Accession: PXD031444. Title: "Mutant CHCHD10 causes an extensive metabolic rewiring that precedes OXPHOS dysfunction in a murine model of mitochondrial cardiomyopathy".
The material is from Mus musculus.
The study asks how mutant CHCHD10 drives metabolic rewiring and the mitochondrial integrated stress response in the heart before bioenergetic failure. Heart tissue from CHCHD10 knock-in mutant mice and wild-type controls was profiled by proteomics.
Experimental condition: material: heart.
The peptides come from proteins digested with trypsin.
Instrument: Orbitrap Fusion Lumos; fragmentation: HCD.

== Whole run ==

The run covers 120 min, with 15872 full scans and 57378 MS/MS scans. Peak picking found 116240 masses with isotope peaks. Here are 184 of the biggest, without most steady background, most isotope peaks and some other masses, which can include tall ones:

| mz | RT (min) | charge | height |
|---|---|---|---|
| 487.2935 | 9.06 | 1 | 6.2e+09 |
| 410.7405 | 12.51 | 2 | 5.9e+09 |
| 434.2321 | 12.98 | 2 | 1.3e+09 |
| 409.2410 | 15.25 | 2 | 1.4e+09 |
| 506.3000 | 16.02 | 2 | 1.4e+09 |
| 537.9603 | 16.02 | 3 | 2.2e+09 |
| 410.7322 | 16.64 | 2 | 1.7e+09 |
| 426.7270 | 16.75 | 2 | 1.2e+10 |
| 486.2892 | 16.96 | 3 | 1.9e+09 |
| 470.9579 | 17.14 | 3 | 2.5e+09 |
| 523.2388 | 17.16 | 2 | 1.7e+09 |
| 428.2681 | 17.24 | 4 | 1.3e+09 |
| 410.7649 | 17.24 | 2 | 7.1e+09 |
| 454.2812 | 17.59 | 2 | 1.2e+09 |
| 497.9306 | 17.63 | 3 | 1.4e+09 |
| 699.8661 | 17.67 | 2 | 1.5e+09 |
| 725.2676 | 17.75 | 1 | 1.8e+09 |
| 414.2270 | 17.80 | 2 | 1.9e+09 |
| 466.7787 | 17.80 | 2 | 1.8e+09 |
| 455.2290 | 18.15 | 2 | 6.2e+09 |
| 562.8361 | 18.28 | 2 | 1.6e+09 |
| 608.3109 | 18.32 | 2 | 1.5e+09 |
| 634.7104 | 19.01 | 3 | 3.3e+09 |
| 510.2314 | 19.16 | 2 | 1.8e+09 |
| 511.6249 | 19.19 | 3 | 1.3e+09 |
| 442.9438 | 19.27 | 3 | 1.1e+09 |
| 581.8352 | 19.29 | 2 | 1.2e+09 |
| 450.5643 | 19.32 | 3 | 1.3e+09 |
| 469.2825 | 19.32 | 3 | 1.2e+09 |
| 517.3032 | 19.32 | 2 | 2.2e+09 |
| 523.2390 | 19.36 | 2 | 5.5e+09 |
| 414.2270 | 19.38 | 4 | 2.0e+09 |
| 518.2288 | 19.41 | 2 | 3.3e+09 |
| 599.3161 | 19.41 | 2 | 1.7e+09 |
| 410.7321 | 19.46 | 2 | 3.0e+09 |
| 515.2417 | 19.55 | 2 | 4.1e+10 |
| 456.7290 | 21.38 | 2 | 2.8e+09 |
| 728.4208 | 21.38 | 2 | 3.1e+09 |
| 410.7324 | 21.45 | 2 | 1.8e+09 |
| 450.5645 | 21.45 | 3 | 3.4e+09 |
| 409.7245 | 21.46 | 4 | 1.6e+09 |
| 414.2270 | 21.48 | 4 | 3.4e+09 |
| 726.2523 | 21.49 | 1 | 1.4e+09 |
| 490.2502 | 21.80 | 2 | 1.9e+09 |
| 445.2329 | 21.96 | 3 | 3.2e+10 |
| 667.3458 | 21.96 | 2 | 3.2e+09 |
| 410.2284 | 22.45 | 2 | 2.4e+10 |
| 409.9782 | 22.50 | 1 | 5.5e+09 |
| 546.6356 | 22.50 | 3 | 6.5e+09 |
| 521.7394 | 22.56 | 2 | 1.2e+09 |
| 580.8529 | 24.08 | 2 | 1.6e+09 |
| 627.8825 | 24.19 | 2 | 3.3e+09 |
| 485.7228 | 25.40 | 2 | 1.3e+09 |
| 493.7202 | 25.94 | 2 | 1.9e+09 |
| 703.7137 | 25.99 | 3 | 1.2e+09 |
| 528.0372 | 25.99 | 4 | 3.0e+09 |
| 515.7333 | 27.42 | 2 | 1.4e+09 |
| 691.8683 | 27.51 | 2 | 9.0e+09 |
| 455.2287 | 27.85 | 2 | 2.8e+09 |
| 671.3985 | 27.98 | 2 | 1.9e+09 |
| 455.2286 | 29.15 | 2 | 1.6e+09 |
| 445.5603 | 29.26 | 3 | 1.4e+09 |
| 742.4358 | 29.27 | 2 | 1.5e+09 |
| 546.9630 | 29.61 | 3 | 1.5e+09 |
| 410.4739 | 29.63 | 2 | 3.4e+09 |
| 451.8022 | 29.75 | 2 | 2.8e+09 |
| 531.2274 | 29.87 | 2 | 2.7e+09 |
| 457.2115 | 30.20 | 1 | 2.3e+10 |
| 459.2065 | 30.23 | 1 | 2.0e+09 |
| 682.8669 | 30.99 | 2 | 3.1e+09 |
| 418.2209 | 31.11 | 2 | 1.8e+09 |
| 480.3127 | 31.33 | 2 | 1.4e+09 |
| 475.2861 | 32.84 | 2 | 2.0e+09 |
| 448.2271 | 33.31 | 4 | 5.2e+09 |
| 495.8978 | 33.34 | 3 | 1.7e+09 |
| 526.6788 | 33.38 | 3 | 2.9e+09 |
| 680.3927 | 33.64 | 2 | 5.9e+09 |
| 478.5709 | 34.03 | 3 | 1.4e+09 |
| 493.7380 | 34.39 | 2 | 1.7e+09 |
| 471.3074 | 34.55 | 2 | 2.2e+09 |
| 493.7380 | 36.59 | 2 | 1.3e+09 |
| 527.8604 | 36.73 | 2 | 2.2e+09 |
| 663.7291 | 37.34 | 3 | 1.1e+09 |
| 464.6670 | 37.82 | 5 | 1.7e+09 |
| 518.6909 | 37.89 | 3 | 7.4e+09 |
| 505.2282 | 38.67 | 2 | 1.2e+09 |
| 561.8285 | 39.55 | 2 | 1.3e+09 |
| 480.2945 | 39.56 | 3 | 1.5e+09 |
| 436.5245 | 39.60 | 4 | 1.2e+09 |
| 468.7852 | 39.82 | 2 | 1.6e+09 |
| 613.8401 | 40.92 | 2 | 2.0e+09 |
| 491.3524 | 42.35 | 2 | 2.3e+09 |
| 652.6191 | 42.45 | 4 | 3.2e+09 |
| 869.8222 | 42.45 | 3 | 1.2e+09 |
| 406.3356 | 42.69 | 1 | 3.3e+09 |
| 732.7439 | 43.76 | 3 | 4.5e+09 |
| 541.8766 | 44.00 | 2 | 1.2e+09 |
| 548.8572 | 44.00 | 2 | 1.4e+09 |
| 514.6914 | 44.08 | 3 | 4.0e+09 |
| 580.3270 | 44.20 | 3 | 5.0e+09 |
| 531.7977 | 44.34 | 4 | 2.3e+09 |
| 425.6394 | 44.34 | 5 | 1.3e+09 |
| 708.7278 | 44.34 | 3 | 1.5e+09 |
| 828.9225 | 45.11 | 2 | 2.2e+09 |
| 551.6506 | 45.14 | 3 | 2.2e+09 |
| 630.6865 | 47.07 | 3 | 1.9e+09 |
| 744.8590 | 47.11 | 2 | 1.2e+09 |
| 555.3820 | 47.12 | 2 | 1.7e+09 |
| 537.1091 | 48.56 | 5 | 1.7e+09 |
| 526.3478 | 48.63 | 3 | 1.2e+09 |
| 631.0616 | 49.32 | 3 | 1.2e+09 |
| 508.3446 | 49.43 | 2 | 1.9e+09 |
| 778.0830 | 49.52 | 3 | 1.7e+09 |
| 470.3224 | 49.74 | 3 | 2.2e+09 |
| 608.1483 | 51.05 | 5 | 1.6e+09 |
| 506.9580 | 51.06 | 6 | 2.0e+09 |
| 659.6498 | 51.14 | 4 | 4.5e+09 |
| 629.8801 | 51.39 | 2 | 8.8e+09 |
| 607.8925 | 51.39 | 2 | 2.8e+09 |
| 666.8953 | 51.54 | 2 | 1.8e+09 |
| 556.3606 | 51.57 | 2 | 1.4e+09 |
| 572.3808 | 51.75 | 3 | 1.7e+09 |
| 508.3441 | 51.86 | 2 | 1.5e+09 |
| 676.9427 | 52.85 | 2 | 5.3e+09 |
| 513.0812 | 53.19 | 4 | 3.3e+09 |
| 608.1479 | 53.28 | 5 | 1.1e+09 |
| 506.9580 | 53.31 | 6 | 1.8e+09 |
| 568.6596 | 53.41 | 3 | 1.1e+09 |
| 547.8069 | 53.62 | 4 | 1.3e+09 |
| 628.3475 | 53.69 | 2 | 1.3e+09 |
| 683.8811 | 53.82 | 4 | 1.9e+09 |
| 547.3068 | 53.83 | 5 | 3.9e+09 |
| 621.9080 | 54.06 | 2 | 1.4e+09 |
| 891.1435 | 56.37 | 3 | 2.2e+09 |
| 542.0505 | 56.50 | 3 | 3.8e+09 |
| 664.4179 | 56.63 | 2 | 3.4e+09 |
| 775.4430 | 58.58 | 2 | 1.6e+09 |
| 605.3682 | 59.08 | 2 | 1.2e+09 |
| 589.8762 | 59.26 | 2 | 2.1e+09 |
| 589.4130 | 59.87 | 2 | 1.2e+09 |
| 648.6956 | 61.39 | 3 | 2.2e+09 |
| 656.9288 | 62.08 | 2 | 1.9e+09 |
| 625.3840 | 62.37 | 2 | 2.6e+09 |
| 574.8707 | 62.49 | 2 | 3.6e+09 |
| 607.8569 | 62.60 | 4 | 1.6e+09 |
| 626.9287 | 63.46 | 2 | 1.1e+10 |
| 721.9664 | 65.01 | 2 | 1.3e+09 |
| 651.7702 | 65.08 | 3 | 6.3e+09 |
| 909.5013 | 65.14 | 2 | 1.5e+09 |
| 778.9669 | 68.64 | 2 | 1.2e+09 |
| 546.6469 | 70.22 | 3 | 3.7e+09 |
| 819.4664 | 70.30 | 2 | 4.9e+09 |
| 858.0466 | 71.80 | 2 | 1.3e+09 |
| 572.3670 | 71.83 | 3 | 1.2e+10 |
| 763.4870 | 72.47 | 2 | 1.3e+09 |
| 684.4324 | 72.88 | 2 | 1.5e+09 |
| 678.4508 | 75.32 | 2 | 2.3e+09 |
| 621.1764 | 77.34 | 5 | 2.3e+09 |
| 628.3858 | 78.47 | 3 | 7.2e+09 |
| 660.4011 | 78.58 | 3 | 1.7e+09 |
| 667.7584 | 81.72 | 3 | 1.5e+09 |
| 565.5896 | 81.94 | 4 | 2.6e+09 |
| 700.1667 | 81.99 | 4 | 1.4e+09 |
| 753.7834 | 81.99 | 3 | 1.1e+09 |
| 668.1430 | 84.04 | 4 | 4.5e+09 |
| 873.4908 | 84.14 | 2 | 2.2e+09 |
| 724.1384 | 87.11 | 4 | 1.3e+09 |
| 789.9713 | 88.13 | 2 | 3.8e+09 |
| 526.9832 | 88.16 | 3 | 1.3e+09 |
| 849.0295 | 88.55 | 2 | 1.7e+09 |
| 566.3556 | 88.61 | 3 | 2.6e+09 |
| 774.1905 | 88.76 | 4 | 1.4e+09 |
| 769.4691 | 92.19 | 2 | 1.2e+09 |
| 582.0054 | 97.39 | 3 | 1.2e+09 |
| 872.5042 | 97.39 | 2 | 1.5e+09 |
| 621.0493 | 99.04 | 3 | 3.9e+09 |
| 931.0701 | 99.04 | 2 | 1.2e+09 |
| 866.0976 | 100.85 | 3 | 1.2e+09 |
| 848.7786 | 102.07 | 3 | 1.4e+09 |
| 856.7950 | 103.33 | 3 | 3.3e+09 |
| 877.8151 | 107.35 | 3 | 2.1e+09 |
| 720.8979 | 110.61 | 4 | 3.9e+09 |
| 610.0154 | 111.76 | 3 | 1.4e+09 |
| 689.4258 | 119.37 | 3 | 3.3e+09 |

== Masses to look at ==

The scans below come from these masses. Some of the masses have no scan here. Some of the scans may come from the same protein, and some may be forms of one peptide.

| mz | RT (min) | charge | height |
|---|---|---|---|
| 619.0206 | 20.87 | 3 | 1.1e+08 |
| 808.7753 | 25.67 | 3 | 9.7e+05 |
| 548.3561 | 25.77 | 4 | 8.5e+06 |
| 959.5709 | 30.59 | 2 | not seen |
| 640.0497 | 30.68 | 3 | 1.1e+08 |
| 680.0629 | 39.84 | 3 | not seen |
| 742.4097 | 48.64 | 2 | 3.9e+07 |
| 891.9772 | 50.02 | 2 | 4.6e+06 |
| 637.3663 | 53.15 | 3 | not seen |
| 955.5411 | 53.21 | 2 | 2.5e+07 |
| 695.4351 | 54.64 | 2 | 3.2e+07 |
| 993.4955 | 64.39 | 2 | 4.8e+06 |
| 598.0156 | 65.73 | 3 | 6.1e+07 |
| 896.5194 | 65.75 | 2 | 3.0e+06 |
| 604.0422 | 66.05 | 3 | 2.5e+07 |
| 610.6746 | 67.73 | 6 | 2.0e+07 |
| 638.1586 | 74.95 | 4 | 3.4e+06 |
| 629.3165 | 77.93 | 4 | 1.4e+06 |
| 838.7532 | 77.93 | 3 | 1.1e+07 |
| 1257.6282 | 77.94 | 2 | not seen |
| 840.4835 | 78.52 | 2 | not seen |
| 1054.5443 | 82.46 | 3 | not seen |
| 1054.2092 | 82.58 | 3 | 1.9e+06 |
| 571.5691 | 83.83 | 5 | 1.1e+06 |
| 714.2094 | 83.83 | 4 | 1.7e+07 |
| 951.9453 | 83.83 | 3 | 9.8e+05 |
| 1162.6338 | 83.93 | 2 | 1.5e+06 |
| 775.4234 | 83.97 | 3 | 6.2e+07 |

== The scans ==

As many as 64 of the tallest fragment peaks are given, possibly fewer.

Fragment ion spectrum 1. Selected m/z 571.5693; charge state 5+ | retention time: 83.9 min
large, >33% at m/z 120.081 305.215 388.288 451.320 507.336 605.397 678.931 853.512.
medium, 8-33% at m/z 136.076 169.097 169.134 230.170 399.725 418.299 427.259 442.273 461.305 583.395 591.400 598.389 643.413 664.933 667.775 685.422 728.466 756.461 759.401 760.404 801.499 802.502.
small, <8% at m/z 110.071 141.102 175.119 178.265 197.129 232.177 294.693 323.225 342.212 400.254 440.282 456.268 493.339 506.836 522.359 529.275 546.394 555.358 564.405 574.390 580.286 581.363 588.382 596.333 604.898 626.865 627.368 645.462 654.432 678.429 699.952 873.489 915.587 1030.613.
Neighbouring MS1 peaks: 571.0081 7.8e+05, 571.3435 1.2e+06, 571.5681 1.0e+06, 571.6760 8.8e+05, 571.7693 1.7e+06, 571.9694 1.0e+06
Best hit: [TMTpro]-LYK[TMTpro]PVFVLK[TMTpro]PASFK[TMTpro]
P(correct): 0.99
Annotation: 120.08 [imm. F], 136.08 [imm. Y], 141.10 [internal PA-CO], 169.10 [internal PA], 169.13 [internal PV-CO], 197.13 [internal PV], 305.22 [cleaved tag], 418.30 [b1], 427.26 [y5++], 451.32 [y1], 507.34 [b3++], 546.39 [internal LK[TMTpro]], 581.36 [b2], 598.39 [y2], 605.40 [b5++], 643.41 [y6++], 645.46 [internal VLK[TMTpro]], 667.78 [b9+++], 678.93 [b6++], 685.42 [y3], 699.95 [y7++], 728.47 [b7++], 756.46 [y4], 853.51 [y5]

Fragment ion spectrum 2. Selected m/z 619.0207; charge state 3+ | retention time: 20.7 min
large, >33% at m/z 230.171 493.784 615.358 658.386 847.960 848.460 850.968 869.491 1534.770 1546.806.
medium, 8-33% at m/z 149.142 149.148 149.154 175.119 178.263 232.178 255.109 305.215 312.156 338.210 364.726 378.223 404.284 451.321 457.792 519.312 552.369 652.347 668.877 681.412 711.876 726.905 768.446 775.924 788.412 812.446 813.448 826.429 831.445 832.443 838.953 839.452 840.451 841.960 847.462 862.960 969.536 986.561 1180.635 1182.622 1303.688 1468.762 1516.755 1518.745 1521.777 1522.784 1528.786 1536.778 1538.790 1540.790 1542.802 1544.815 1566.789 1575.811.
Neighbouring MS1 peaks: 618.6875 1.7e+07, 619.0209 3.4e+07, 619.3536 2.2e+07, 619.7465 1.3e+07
Best hit: [TMTpro]-VDRPVDTSETK[TMTpro]
P(correct): 0.99
Annotation: 305.22 [cleaved tag], 312.16 [internal PVD], 338.21 [b3++], 378.22 [b4-NH3++], 404.28 [b1], 451.32 [y1], 493.78 [b6++], 519.31 [b2], 552.37 [y2], 652.35 [b9++], 658.39 [b3-NH3], 668.88 [y9++], 681.41 [y3], 768.45 [y4], 869.49 [y5], 969.54 [b6-NH3], 986.56 [b6], 1180.64 [y8], 1303.69 [b9]

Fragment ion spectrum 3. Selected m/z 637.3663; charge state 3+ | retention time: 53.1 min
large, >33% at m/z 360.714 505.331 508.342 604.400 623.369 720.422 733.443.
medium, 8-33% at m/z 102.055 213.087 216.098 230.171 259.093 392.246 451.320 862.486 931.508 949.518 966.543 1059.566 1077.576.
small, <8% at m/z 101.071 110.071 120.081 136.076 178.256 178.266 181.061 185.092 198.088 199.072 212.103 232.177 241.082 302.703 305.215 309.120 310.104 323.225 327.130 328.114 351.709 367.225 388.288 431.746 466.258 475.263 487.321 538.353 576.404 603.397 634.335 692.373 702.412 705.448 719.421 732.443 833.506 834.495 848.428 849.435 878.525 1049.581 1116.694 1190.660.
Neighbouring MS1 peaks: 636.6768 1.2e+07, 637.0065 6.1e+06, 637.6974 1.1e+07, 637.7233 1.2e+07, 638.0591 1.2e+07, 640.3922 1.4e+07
Best hit: [TMTpro]-SLVEESQLPDGK[TMTpro]
P(correct): 0.99
Annotation: 101.07 [imm. Q], 102.06 [imm. E], 185.09 [internal PD-CO], 198.09 [internal SQ-H2O], 213.09 [internal PD], 216.10 [internal SQ], 241.08 [internal EE-H2O], 259.09 [internal EE], 305.22 [cleaved tag], 351.71 [y4-H2O++], 360.71 [y4++], 392.25 [b1], 451.32 [y1], 487.32 [b2-H2O], 505.33 [b2], 508.34 [y2], 576.40 [a3], 604.40 [b3], 623.37 [y3], 702.41 [y4-H2O], 705.45 [a4], 720.42 [y4], 733.44 [b4], 833.51 [y5], 834.50 [a5], 862.49 [b5], 931.51 [b6-H2O], 949.52 [b6], 1049.58 [a7], 1059.57 [b7-H2O], 1077.58 [b7], 1190.66 [b8]

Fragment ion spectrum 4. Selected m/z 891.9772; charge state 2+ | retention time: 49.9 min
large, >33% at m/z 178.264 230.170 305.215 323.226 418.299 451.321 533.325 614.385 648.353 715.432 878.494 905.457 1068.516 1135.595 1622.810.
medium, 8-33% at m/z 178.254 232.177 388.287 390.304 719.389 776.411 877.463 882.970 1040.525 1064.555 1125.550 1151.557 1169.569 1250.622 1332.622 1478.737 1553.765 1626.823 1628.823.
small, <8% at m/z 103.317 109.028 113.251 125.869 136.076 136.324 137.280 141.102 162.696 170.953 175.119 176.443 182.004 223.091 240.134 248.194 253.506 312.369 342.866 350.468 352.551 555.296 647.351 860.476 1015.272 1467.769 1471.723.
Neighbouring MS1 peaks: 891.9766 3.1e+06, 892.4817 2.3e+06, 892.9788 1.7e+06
Best hit: [TMTpro]-LDDAGEYTYK[TMTpro]
P(correct): 0.99
Annotation: 136.08 [imm. Y], 305.22 [cleaved tag], 390.30 [a1], 418.30 [b1], 451.32 [y1], 533.33 [b2], 614.39 [y2], 648.35 [b3], 715.43 [y3], 719.39 [b4], 776.41 [b5], 860.48 [y4-H2O], 877.46 [a6], 878.49 [y4], 882.97 [precursor-H2O++], 905.46 [b6], 1040.53 [a7], 1064.56 [y6], 1068.52 [b7], 1135.60 [y7], 1151.56 [b8-H2O], 1169.57 [b8], 1250.62 [y8], 1332.62 [b9]

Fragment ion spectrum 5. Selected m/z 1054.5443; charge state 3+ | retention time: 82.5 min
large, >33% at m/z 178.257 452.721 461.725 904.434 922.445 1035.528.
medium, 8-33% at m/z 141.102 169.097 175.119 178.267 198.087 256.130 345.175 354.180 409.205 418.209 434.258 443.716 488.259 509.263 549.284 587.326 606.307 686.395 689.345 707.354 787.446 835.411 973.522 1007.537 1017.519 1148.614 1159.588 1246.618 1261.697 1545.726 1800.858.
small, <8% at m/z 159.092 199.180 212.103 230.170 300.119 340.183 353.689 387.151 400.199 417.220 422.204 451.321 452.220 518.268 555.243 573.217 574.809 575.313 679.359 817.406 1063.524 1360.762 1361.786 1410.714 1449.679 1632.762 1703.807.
Best hit: [TMTpro]-EDGTQSLIIVPASPSDSGEWTVVAQNR via the M+1 peak
P(correct): 0.99
Annotation: 141.10 [internal PA-CO], 159.09 [imm. W], 169.10 [internal PA], 175.12 [y1], 256.13 [internal PAS], 300.12 [internal PSD], 387.15 [internal SPSD], 400.20 [y3-NH3], 417.22 [y3], 434.26 [b1], 488.26 [y4], 549.28 [b2], 555.24 [internal PASPSD], 573.22 [internal PSDSGE], 587.33 [y5], 606.31 [b3], 679.36 [a4], 686.40 [y6], 689.35 [b4-H2O], 707.35 [b4], 787.45 [y7], 817.41 [b5-H2O], 835.41 [b5], 904.43 [b6-H2O], 922.45 [b6], 973.52 [y8], 1007.54 [a7], 1017.52 [b7-H2O], 1035.53 [b7], 1148.61 [b8], 1159.59 [y10], 1246.62 [y11], 1261.70 [b9], 1360.76 [b10], 1545.73 [y14], 1632.76 [y15], 1703.81 [y16], 1800.86 [y17]

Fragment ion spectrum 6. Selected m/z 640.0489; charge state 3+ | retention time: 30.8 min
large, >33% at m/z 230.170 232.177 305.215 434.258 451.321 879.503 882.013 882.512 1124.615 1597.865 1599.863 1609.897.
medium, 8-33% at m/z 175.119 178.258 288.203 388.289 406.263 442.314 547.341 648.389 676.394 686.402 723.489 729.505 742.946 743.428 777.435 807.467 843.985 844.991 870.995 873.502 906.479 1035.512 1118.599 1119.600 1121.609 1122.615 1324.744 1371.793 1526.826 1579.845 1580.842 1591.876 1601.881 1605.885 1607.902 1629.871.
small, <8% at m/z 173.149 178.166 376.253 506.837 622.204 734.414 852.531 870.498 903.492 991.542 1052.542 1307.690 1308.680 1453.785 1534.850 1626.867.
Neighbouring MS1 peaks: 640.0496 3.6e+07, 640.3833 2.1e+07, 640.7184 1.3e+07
Best hit: [TMTpro]-ELTEEEK[TMTpro]K[TMTpro]
P(correct): 0.99
Annotation: 305.22 [cleaved tag], 406.26 [a1], 434.26 [b1], 442.31 [y2++], 451.32 [y1], 506.84 [y3++], 547.34 [b2], 648.39 [b3], 686.40 [y6++], 734.41 [b7++], 742.95 [y7++], 777.44 [b4], 906.48 [b5], 1035.51 [b6], 1371.79 [y6]

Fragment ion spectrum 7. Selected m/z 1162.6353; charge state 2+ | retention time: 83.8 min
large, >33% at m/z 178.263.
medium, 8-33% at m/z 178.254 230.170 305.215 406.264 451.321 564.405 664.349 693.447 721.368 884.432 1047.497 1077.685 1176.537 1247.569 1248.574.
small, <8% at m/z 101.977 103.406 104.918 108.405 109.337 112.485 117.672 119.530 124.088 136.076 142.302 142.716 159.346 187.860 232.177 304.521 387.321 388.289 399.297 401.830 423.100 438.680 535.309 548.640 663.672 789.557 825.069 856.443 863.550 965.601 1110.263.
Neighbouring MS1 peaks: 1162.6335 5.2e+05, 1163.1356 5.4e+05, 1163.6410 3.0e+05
Best hit: [TMTpro]-TEEGYYEAITAVELK[TMTpro]
P(correct): 0.99
Annotation: 136.08 [imm. Y], 305.22 [cleaved tag], 406.26 [b1], 451.32 [y1], 535.31 [b2], 564.41 [y2], 664.35 [b3], 693.45 [y3], 721.37 [b4], 856.44 [a5], 863.55 [y5], 884.43 [b5], 1047.50 [b6], 1077.69 [y7], 1176.54 [b7], 1247.57 [b8], 1248.57 [b8 M+1]

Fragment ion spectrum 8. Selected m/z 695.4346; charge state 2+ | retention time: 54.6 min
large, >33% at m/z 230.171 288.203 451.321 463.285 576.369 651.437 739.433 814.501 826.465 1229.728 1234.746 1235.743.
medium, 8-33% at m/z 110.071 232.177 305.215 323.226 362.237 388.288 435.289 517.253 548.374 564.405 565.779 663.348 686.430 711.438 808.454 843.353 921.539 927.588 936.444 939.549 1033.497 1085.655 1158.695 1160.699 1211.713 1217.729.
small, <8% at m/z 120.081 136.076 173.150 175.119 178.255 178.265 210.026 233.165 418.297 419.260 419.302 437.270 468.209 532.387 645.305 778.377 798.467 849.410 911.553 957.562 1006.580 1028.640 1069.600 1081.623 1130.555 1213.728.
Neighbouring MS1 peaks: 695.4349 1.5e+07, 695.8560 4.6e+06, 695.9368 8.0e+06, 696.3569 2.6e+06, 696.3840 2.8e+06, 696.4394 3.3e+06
Best hit: [TMTpro]-GTLYSLK[TMTpro]
P(correct): 0.99
Annotation: 136.08 [imm. Y], 305.22 [cleaved tag], 362.24 [b1], 435.29 [a2], 451.32 [y1], 463.29 [b2], 548.37 [a3], 564.41 [y2], 576.37 [b3], 651.44 [y3], 686.43 [precursor-H2O++], 711.44 [a4], 739.43 [b4], 798.47 [a5], 808.45 [b5-H2O], 814.50 [y4], 826.47 [b5], 911.55 [a6], 921.54 [b6-H2O], 927.59 [y5], 939.55 [b6], 1028.64 [y6]

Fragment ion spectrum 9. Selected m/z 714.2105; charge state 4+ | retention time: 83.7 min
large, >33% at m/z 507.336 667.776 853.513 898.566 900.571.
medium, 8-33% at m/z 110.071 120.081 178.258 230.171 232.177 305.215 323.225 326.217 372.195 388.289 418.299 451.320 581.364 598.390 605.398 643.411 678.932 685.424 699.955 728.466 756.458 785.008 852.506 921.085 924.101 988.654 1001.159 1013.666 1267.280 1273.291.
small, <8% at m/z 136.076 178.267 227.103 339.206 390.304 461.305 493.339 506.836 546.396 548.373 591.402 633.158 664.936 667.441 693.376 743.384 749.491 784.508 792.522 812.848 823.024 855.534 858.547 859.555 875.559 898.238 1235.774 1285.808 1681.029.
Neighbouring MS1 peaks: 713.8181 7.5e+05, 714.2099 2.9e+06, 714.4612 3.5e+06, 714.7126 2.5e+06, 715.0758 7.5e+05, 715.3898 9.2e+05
Same neutral mass as scan 1, in a different charge state and at about the same time. Recurring here: that scan's b9+++, y1, y2, y3, y4, y5, y6++ and y7++.
Best hit: [TMTpro]-LYK[TMTpro]PVFVLK[TMTpro]PASFK[TMTpro]
P(correct): 0.99
Annotation: 120.08 [imm. F], 136.08 [imm. Y], 305.22 [cleaved tag], 390.30 [a1], 418.30 [b1], 451.32 [y1], 507.34 [b3++], 546.40 [internal LK[TMTpro]], 581.36 [b2], 598.39 [y2], 605.40 [b5++], 643.41 [y6++], 667.78 [b9+++], 678.93 [b6++], 685.42 [y3], 699.96 [y7++], 728.47 [b7++], 749.49 [y8++], 756.46 [y4], 785.01 [b8++], 812.85 [y13+++], 823.02 [y9++], 853.51 [y5], 921.09 [y11++], 988.65 [internal PVFVLK[TMTpro]], 1001.16 [b9++], 1013.67 [b3], 1285.81 [y6]

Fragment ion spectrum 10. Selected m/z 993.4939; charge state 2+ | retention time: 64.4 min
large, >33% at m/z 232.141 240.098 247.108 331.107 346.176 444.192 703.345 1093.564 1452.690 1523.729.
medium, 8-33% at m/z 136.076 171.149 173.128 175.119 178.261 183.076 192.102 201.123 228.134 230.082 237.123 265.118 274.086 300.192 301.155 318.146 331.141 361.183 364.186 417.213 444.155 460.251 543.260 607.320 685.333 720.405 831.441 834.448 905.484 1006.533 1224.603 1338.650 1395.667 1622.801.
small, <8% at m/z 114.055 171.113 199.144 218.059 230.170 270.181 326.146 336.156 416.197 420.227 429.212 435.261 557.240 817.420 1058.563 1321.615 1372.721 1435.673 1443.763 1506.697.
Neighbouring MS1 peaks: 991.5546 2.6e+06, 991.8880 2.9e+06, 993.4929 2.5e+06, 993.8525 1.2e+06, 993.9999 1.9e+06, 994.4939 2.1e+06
Best hit: YTVVAGGNMSTANLFVEGR
P(correct): 0.99
Annotation: 136.08 [imm. Y], 171.11 [internal VA], 171.15 [internal VV-CO], 173.13 [internal TV-CO], 175.12 [y1], 199.14 [internal VV], 201.12 [internal TV], 228.13 [internal NL], 232.14 [y2], 237.12 [a2], 247.11 [b2-H2O], 265.12 [b2], 270.18 [internal VVA], 300.19 [internal TVV], 346.18 [b3-H2O], 361.18 [y3], 364.19 [b3], 460.25 [y4], 607.32 [y5], 720.41 [y6], 817.42 [y7-NH3], 834.45 [y7], 905.48 [y8], 1006.53 [y9], 1093.56 [y10], 1224.60 [y11], 1321.62 [y12-NH3], 1338.65 [y12], 1395.67 [y13], 1435.67 [y14-NH3], 1452.69 [y14], 1506.70 [y15-NH3], 1523.73 [y15], 1622.80 [y16]

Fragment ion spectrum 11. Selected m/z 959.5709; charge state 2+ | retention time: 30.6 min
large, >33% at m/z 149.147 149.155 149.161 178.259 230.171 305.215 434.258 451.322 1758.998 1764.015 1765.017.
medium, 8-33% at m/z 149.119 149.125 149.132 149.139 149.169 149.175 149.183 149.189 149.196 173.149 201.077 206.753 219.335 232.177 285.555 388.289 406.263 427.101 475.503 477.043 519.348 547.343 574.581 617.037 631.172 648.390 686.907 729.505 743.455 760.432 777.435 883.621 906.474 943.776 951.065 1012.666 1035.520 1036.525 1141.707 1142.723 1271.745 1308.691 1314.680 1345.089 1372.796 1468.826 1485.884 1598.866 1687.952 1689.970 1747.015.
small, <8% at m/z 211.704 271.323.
The same neutral mass as scan 6, at another charge and at about the same time. Shared peaks include that scan's b1, b2, b3, b4, b5, b6 and y1.
Best hit: [TMTpro]-ELTEEEK[TMTpro]K[TMTpro]
P(correct): 0.99
Annotation: 305.22 [cleaved tag], 406.26 [a1], 434.26 [b1], 451.32 [y1], 519.35 [a2], 547.34 [b2], 648.39 [b3], 777.44 [b4], 883.62 [y2], 906.47 [b5], 951.07 [precursor-NH3++], 1012.67 [y3], 1035.52 [b6], 1141.71 [y4]

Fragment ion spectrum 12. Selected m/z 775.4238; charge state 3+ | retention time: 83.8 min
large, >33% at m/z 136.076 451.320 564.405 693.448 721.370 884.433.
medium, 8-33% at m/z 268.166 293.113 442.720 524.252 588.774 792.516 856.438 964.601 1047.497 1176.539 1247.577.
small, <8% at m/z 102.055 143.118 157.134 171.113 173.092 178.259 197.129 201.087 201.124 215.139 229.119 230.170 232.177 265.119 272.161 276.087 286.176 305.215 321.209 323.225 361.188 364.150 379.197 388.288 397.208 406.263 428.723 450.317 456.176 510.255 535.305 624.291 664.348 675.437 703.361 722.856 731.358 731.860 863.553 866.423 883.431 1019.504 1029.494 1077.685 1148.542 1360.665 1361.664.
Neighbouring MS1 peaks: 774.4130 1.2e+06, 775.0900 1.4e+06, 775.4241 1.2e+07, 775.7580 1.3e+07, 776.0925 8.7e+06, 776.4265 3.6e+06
Same neutral mass as scan 7, in a different charge state and at about the same time. The peaks in common include scan 7's b6, b7, b8, y1, y2, y3, y5 and y7.
Best hit: [TMTpro]-TEEGYYEAITAVELK[TMTpro]
P(correct): 0.99
Annotation: 102.06 [imm. E], 136.08 [imm. Y], 143.12 [internal AV-CO], 171.11 [internal AV], 173.09 [internal TA], 197.13 [internal IT-H2O], 201.09 [internal EA], 201.12 [internal VE-CO], 215.14 [internal IT], 229.12 [internal VE], 265.12 [internal YE-CO], 268.17 [internal AIT-H2O], 272.16 [internal TAV], 286.18 [internal AIT], 293.11 [internal YE], 305.22 [cleaved tag], 364.15 [internal YEA], 406.26 [b1], 451.32 [y1], 456.18 [internal YYE], 535.31 [b2], 564.41 [y2], 664.35 [b3], 675.44 [y3-H2O], 693.45 [y3], 703.36 [b4-H2O], 721.37 [b4], 792.52 [y4], 856.44 [a5], 863.55 [y5], 866.42 [b5-H2O], 884.43 [b5], 964.60 [y6], 1019.50 [a6], 1029.49 [b6-H2O], 1047.50 [b6], 1077.69 [y7], 1148.54 [a7], 1176.54 [b7], 1247.58 [b8], 1360.67 [b9], 1361.66 [b9 M+1]

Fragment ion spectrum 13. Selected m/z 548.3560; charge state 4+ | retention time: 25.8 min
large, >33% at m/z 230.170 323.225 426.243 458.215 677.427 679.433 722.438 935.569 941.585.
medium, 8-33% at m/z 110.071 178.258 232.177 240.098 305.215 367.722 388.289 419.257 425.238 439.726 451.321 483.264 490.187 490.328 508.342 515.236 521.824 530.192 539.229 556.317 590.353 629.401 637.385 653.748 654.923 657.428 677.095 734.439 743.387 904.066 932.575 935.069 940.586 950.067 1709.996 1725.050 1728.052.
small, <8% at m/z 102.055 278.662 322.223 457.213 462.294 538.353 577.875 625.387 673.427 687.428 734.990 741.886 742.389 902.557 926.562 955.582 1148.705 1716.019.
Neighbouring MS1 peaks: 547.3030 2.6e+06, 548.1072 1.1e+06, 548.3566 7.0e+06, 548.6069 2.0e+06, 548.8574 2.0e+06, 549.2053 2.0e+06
Best hit: [TMTpro]-GK[TMTpro]EIK[TMTpro]PSSK[TMTpro]
P(correct): 0.90
Annotation: 102.06 [imm. E], 305.22 [cleaved tag], 451.32 [y1], 462.29 [b3++], 490.33 [b5+++], 538.35 [y2], 577.88 [y5++], 625.39 [y3], 722.44 [y4], 734.99 [b5++]

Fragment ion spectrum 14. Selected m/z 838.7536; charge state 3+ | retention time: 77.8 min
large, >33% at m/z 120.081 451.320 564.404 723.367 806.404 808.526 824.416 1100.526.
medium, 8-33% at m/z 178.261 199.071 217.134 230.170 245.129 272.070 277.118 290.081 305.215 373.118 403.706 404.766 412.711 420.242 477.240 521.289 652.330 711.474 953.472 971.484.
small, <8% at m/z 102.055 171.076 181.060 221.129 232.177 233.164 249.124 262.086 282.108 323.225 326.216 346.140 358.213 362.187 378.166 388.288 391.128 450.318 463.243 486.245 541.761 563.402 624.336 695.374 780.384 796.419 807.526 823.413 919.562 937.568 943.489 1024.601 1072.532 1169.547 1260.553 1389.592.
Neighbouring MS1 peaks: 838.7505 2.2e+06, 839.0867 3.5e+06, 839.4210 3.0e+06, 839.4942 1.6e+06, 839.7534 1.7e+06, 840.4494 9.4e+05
Best hit: [TMTpro]-DTMATFEC[Carbamidomethyl]ETSEPFIK[TMTpro]
P(correct): 0.99
Annotation: 102.06 [imm. E], 120.08 [imm. F], 217.13 [internal PF-CO], 221.13 [internal TF-CO], 245.13 [internal PF], 249.12 [internal TF], 262.09 [internal EC[Carbamidomethyl]-CO], 272.07 [internal EC[Carbamidomethyl]-H2O], 277.12 [internal FE], 290.08 [internal EC[Carbamidomethyl]], 305.22 [cleaved tag], 358.21 [internal PFI], 373.12 [internal C[Carbamidomethyl]ET-H2O], 378.17 [internal TFE], 391.13 [internal C[Carbamidomethyl]ET], 404.77 [y4++], 420.24 [b1], 451.32 [y1], 521.29 [b2], 564.40 [y2], 624.34 [a3], 652.33 [b3], 695.37 [a4], 711.47 [y3], 723.37 [b4], 796.42 [a5], 806.40 [b5-H2O], 808.53 [y4], 824.42 [b5], 919.56 [y5-H2O], 937.57 [y5], 943.49 [a6], 953.47 [b6-H2O], 971.48 [b6], 1024.60 [y6], 1072.53 [a7], 1100.53 [b7], 1260.55 [b8], 1389.59 [b9]

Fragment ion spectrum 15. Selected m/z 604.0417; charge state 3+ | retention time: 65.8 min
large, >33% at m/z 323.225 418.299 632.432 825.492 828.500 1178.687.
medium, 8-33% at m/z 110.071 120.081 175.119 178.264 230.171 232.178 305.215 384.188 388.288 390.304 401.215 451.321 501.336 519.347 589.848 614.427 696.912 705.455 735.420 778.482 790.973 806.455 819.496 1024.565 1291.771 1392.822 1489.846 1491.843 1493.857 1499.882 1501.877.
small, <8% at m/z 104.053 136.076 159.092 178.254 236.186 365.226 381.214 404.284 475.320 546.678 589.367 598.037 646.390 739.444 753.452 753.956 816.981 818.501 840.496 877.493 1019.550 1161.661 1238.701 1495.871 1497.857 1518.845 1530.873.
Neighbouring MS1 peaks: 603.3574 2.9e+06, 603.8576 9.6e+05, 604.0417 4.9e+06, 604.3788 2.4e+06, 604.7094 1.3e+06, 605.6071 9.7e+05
Best hit: [TMTpro]-ITIPTFK[TMTpro]PER
P(correct): 0.99
Annotation: 120.08 [imm. F], 175.12 [y1], 305.22 [cleaved tag], 384.19 [y3-NH3], 390.30 [a1], 401.22 [y3], 418.30 [b1], 501.34 [b2-H2O], 519.35 [b2], 589.85 [y7++], 598.04 [precursor-H2O+++], 614.43 [b3-H2O], 632.43 [b3], 646.39 [y8++], 696.91 [y9++], 705.46 [b7++], 778.48 [internal PTFK[TMTpro]], 818.50 [b9++], 1161.66 [y7-NH3], 1178.69 [y7], 1291.77 [y8], 1392.82 [y9]

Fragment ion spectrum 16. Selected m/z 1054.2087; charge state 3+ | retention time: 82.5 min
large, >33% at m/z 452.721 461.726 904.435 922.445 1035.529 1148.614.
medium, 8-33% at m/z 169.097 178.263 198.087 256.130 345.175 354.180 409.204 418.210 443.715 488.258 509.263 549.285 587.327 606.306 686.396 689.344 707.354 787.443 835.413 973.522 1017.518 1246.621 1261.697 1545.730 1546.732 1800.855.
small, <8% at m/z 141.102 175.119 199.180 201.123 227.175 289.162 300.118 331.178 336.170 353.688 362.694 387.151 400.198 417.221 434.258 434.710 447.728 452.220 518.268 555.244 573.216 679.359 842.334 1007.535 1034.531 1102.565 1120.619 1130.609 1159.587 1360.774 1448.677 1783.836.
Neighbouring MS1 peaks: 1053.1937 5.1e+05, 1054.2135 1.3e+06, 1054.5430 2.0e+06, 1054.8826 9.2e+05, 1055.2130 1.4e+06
Best hit: [TMTpro]-EDGTQSLIIVPASPSDSGEWTVVAQNR
P(correct): 0.99
Annotation: 141.10 [internal PA-CO], 169.10 [internal PA], 175.12 [y1], 199.18 [internal LI-CO], 201.12 [internal SL], 227.18 [internal LI], 256.13 [internal PAS], 289.16 [y2], 300.12 [internal PSD], 387.15 [internal SPSD], 400.20 [y3-NH3], 417.22 [y3], 434.26 [b1], 488.26 [y4], 549.29 [b2], 555.24 [internal PASPSD], 573.22 [internal PSDSGE], 587.33 [y5], 606.31 [b3], 679.36 [a4], 686.40 [y6], 689.34 [b4-H2O], 707.35 [b4], 787.44 [y7], 835.41 [b5], 904.44 [b6-H2O], 922.45 [b6], 973.52 [y8], 1007.54 [a7], 1017.52 [b7-H2O], 1035.53 [b7], 1102.57 [y9], 1120.62 [a8], 1130.61 [b8-H2O], 1148.61 [b8], 1159.59 [y10], 1246.62 [y11], 1261.70 [b9], 1360.77 [b10], 1448.68 [y13], 1545.73 [y14], 1546.73 [y14 M+1], 1783.84 [y17-NH3], 1800.86 [y17]

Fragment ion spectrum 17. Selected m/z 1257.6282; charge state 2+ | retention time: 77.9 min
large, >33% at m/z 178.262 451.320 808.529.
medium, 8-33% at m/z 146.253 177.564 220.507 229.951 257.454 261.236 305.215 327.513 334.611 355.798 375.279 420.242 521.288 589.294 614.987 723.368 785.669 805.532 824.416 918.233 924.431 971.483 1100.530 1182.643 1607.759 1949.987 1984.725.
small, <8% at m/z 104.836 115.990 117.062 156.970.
Same neutral mass as scan 14, in a different charge state and at about the same time. Recurring here: scan 14's b1, b2, b4, b5, b6, b7, y1 and y4.
Best hit: [TMTpro]-DTMATFEC[Carbamidomethyl]ETSEPFIK[TMTpro]
P(correct): 0.99
Annotation: 305.22 [cleaved tag], 420.24 [b1], 451.32 [y1], 521.29 [b2], 723.37 [b4], 808.53 [y4], 824.42 [b5], 971.48 [b6], 1100.53 [b7]

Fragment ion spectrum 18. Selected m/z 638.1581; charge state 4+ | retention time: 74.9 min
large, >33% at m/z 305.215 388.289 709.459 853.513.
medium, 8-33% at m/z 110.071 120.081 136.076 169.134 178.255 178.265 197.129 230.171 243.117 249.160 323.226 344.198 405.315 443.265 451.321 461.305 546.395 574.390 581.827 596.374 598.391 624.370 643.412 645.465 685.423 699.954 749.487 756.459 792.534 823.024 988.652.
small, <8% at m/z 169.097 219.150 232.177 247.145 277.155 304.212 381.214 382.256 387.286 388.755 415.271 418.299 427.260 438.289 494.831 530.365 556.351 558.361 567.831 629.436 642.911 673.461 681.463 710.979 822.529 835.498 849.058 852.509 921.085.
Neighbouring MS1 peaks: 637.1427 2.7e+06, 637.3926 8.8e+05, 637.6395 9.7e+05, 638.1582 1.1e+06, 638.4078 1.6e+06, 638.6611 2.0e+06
Against scan 1, this peptide measures about 304.21 Da lighter. Shared peaks include scan 1's y1, y2, y3, y4, y5, y5++, y6++ and y7++. Shifted by that mass: that scan's b2 to 277.16.
Best hit: LYK[TMTpro]PVFVLK[TMTpro]PASFK[TMTpro]
P(correct): 0.99
Annotation: 120.08 [imm. F], 136.08 [imm. Y], 249.16 [a2], 277.16 [b2], 305.22 [cleaved tag], 344.20 [internal PVF], 427.26 [y5++], 443.27 [internal PVFV], 451.32 [y1], 556.35 [internal PVFVL], 598.39 [y2], 629.44 [internal K[TMTpro]PV], 643.41 [y6++], 645.47 [internal VLK[TMTpro]], 681.46 [a3], 685.42 [y3], 699.95 [y7++], 709.46 [b3], 749.49 [y8++], 756.46 [y4], 792.53 [internal FVLK[TMTpro]], 823.02 [y9++], 835.50 [y5-H2O], 849.06 [b9++], 853.51 [y5], 921.09 [y11++], 988.65 [internal PVFVLK[TMTpro]]

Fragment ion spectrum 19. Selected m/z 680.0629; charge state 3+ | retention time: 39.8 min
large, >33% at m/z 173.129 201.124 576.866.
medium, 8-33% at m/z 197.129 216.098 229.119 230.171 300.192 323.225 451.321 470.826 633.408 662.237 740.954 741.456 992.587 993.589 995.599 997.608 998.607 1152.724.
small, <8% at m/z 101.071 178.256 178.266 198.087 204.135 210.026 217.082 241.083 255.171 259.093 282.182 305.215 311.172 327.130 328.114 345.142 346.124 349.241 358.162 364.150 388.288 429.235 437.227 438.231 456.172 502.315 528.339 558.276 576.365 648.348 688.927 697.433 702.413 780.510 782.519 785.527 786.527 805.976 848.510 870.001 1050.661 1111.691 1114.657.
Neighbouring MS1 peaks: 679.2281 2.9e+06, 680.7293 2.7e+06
Best hit: SLVEESQLPDGK[TMTpro]K[TMTpro]
P(correct): 0.99
Annotation: 101.07 [imm. Q], 173.13 [a2], 198.09 [internal SQ-H2O], 201.12 [b2], 216.10 [internal SQ], 217.08 [internal ES], 229.12 [internal VE], 241.08 [internal EE-H2O], 259.09 [internal EE], 282.18 [b3-H2O], 300.19 [b3], 305.22 [cleaved tag], 327.13 [internal ESQ-H2O], 328.11 [internal EES-H2O], 345.14 [internal ESQ], 346.12 [internal EES], 358.16 [internal VEE], 429.24 [b4], 451.32 [y1], 470.83 [y3++], 528.34 [y4++], 558.28 [b5], 576.87 [y5++], 633.41 [y6++], 688.93 [y7-NH3++], 697.43 [y7++], 702.41 [internal PDGK[TMTpro]], 740.95 [y8++], 741.46 [y8++ M+1], 870.00 [y10++], 1152.72 [y5]

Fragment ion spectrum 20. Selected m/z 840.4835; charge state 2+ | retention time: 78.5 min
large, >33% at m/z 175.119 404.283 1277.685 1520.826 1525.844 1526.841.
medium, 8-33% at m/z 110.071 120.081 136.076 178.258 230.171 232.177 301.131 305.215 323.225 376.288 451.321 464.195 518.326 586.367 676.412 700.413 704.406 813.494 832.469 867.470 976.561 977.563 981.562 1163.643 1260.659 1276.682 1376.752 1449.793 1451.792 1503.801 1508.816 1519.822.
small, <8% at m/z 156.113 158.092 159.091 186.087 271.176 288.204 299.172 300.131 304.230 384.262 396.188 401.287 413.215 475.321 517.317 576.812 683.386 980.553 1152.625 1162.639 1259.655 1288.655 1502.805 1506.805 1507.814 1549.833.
Best hit: [TMTpro]-VNWYLNGQLIR
P(correct): 0.99
Annotation: 136.08 [imm. Y], 158.09 [y1-NH3], 159.09 [imm. W], 175.12 [y1], 271.18 [y2-NH3], 288.20 [y2], 299.17 [internal GQL], 300.13 [internal NGQ], 305.22 [cleaved tag], 376.29 [a1], 384.26 [y3-NH3], 401.29 [y3], 404.28 [b1], 413.22 [internal LNGQ], 464.20 [internal NWY], 518.33 [b2], 586.37 [y5], 676.41 [a3], 683.39 [y6-NH3], 700.41 [y6], 704.41 [b3], 813.49 [y7], 867.47 [b4], 976.56 [y8], 977.56 [y8 M+1], 980.55 [b5], 1162.64 [y9], 1259.66 [y10-NH3], 1276.68 [y10]

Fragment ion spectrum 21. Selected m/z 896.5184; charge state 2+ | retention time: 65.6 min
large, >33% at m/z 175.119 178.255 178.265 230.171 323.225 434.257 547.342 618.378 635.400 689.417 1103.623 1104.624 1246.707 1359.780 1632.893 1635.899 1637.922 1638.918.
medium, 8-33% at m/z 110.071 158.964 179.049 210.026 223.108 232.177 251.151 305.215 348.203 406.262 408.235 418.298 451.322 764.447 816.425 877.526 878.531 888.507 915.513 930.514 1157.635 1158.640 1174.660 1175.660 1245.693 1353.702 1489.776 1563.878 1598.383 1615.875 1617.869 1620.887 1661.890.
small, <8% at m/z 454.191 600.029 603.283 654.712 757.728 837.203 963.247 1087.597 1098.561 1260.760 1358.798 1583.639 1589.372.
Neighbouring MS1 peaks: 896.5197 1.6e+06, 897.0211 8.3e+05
Best hit: [TMTpro]-EIAAPELEPLHLR
P(correct): 0.99
Annotation: 110.07 [imm. H], 175.12 [y1], 305.22 [cleaved tag], 348.20 [internal PLH], 406.26 [a1], 408.24 [y3-NH3], 434.26 [b1], 547.34 [b2], 618.38 [b3], 635.40 [y5], 689.42 [b4], 764.45 [y6], 877.53 [y7], 915.51 [b6], 1103.62 [y9], 1157.64 [b8], 1158.64 [b8 M+1], 1174.66 [y10], 1175.66 [y10 M+1], 1245.69 [y11]

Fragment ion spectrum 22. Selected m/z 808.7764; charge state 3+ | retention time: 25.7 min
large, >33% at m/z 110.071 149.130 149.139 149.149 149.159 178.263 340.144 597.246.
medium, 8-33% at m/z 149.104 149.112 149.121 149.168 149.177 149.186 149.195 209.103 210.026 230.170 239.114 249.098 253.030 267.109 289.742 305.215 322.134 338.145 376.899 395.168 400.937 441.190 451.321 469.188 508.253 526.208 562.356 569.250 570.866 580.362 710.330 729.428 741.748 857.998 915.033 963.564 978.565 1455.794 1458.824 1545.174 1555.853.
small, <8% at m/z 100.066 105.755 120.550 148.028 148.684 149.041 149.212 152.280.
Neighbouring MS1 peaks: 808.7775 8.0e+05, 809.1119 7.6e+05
Best hit: MAHEGALTGVTTDQK[TMTpro]EK[TMTpro]
P(correct): 0.99
Annotation: 110.07 [imm. H], 305.22 [cleaved tag], 322.13 [b3-H2O], 338.15 [internal AHE], 340.14 [b3], 395.17 [internal AHEG], 441.19 [a4], 451.32 [y1], 469.19 [b4], 526.21 [b5], 562.36 [y2-H2O], 569.25 [a6], 570.87 [y4++], 580.36 [y2], 597.25 [b6], 710.33 [b7], 729.43 [y7++], 858.00 [y10++], 978.57 [y13++]

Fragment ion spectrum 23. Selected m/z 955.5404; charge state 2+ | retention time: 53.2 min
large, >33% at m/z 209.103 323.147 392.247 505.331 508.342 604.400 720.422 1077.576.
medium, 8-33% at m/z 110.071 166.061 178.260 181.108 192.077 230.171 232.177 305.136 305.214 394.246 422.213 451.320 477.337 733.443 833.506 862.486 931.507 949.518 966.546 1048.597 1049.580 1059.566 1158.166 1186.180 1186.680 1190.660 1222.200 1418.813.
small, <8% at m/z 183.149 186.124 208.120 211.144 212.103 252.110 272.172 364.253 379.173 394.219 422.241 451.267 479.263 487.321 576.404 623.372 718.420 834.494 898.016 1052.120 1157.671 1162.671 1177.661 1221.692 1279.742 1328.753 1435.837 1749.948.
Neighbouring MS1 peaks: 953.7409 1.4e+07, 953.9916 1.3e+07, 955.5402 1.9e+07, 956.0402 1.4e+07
Same neutral mass as scan 3, in a different charge state and at about the same time. The peaks in common include scan 3's b6, b7, b8, y1, y2, y3, y4 and y5.
Best hit: [TMTpro]-SLVEESQLPDGK[TMTpro]
P(correct): 0.99
Annotation: 183.15 [internal LP-CO], 211.14 [internal LP], 305.21 [cleaved tag], 364.25 [a1], 392.25 [b1], 451.32 [y1], 477.34 [a2], 487.32 [b2-H2O], 505.33 [b2], 508.34 [y2], 576.40 [a3], 604.40 [b3], 623.37 [y3], 720.42 [y4], 733.44 [b4], 833.51 [y5], 834.49 [a5], 862.49 [b5], 931.51 [b6-H2O], 949.52 [b6], 1048.60 [y7], 1049.58 [a7], 1059.57 [b7-H2O], 1077.58 [b7], 1162.67 [a8], 1190.66 [b8]

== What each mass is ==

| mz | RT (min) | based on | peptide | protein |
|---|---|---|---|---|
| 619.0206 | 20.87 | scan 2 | [TMTpro]-VDRPVDTSETK[TMTpro] | Ttn |
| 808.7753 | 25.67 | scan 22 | MAHEGALTGVTTDQK[TMTpro]EK[TMTpro] | Ttn |
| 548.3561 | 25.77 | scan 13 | [TMTpro]-GK[TMTpro]EIK[TMTpro]PSSK[TMTpro] | Ttn |
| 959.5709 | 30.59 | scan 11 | [TMTpro]-ELTEEEK[TMTpro]K[TMTpro] | Ttn |
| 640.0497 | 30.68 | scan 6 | [TMTpro]-ELTEEEK[TMTpro]K[TMTpro] | Ttn |
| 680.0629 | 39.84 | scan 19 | SLVEESQLPDGK[TMTpro]K[TMTpro] | Ttn |
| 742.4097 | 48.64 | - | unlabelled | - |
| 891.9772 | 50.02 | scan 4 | [TMTpro]-LDDAGEYTYK[TMTpro] | Ttn |
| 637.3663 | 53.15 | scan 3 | [TMTpro]-SLVEESQLPDGK[TMTpro] | Ttn |
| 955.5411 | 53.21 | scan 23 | [TMTpro]-SLVEESQLPDGK[TMTpro] | Ttn |
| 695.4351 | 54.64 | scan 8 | [TMTpro]-GTLYSLK[TMTpro] | Ttn |
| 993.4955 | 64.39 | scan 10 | YTVVAGGNMSTANLFVEGR | Ttn |
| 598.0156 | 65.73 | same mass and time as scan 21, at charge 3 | [TMTpro]-EIAAPELEPLHLR | Ttn |
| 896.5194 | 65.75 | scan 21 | [TMTpro]-EIAAPELEPLHLR | Ttn |
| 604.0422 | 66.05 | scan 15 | [TMTpro]-ITIPTFK[TMTpro]PER | Ttn |
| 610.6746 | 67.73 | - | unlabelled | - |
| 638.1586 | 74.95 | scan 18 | LYK[TMTpro]PVFVLK[TMTpro]PASFK[TMTpro] | Ttn |
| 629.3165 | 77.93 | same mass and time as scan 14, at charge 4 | [TMTpro]-DTMATFEC[Carbamidomethyl]ETSEPFIK[TMTpro] | Ttn |
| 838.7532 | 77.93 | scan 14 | [TMTpro]-DTMATFEC[Carbamidomethyl]ETSEPFIK[TMTpro] | Ttn |
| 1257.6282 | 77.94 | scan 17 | [TMTpro]-DTMATFEC[Carbamidomethyl]ETSEPFIK[TMTpro] | Ttn |
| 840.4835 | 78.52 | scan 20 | [TMTpro]-VNWYLNGQLIR | Ttn |
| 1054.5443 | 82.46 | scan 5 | [TMTpro]-EDGTQSLIIVPASPSDSGEWTVVAQNR via the M+1 peak | Ttn |
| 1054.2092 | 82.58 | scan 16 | [TMTpro]-EDGTQSLIIVPASPSDSGEWTVVAQNR | Ttn |
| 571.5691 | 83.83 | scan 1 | [TMTpro]-LYK[TMTpro]PVFVLK[TMTpro]PASFK[TMTpro] | Ttn |
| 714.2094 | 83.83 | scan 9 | [TMTpro]-LYK[TMTpro]PVFVLK[TMTpro]PASFK[TMTpro] | Ttn |
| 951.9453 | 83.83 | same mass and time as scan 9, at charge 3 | [TMTpro]-LYK[TMTpro]PVFVLK[TMTpro]PASFK[TMTpro] | Ttn |
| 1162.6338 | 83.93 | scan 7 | [TMTpro]-TEEGYYEAITAVELK[TMTpro] | Ttn |
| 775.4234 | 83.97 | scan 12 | [TMTpro]-TEEGYYEAITAVELK[TMTpro] | Ttn |

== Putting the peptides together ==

- Scans 1, 2, 3, 4, 5, 6, 7, 8, 9, 10, 11, 12, 13, 14, 15, 16, 17, 18, 19, 20, 21, 22 and 23: 16 peptides of Titin (Ttn, A2ASS6). These scans cover residues 1460-1473, 1515-1541, 1677-1689, 1805-1817, 1828-1844, 1878-1888, 1970-1980, 2011-2025, 2050-2057, 2065-2074, 2195-2210, 2575-2583, 2689-2698, 2765-2771 and 3133-3151 of its 35213 residues.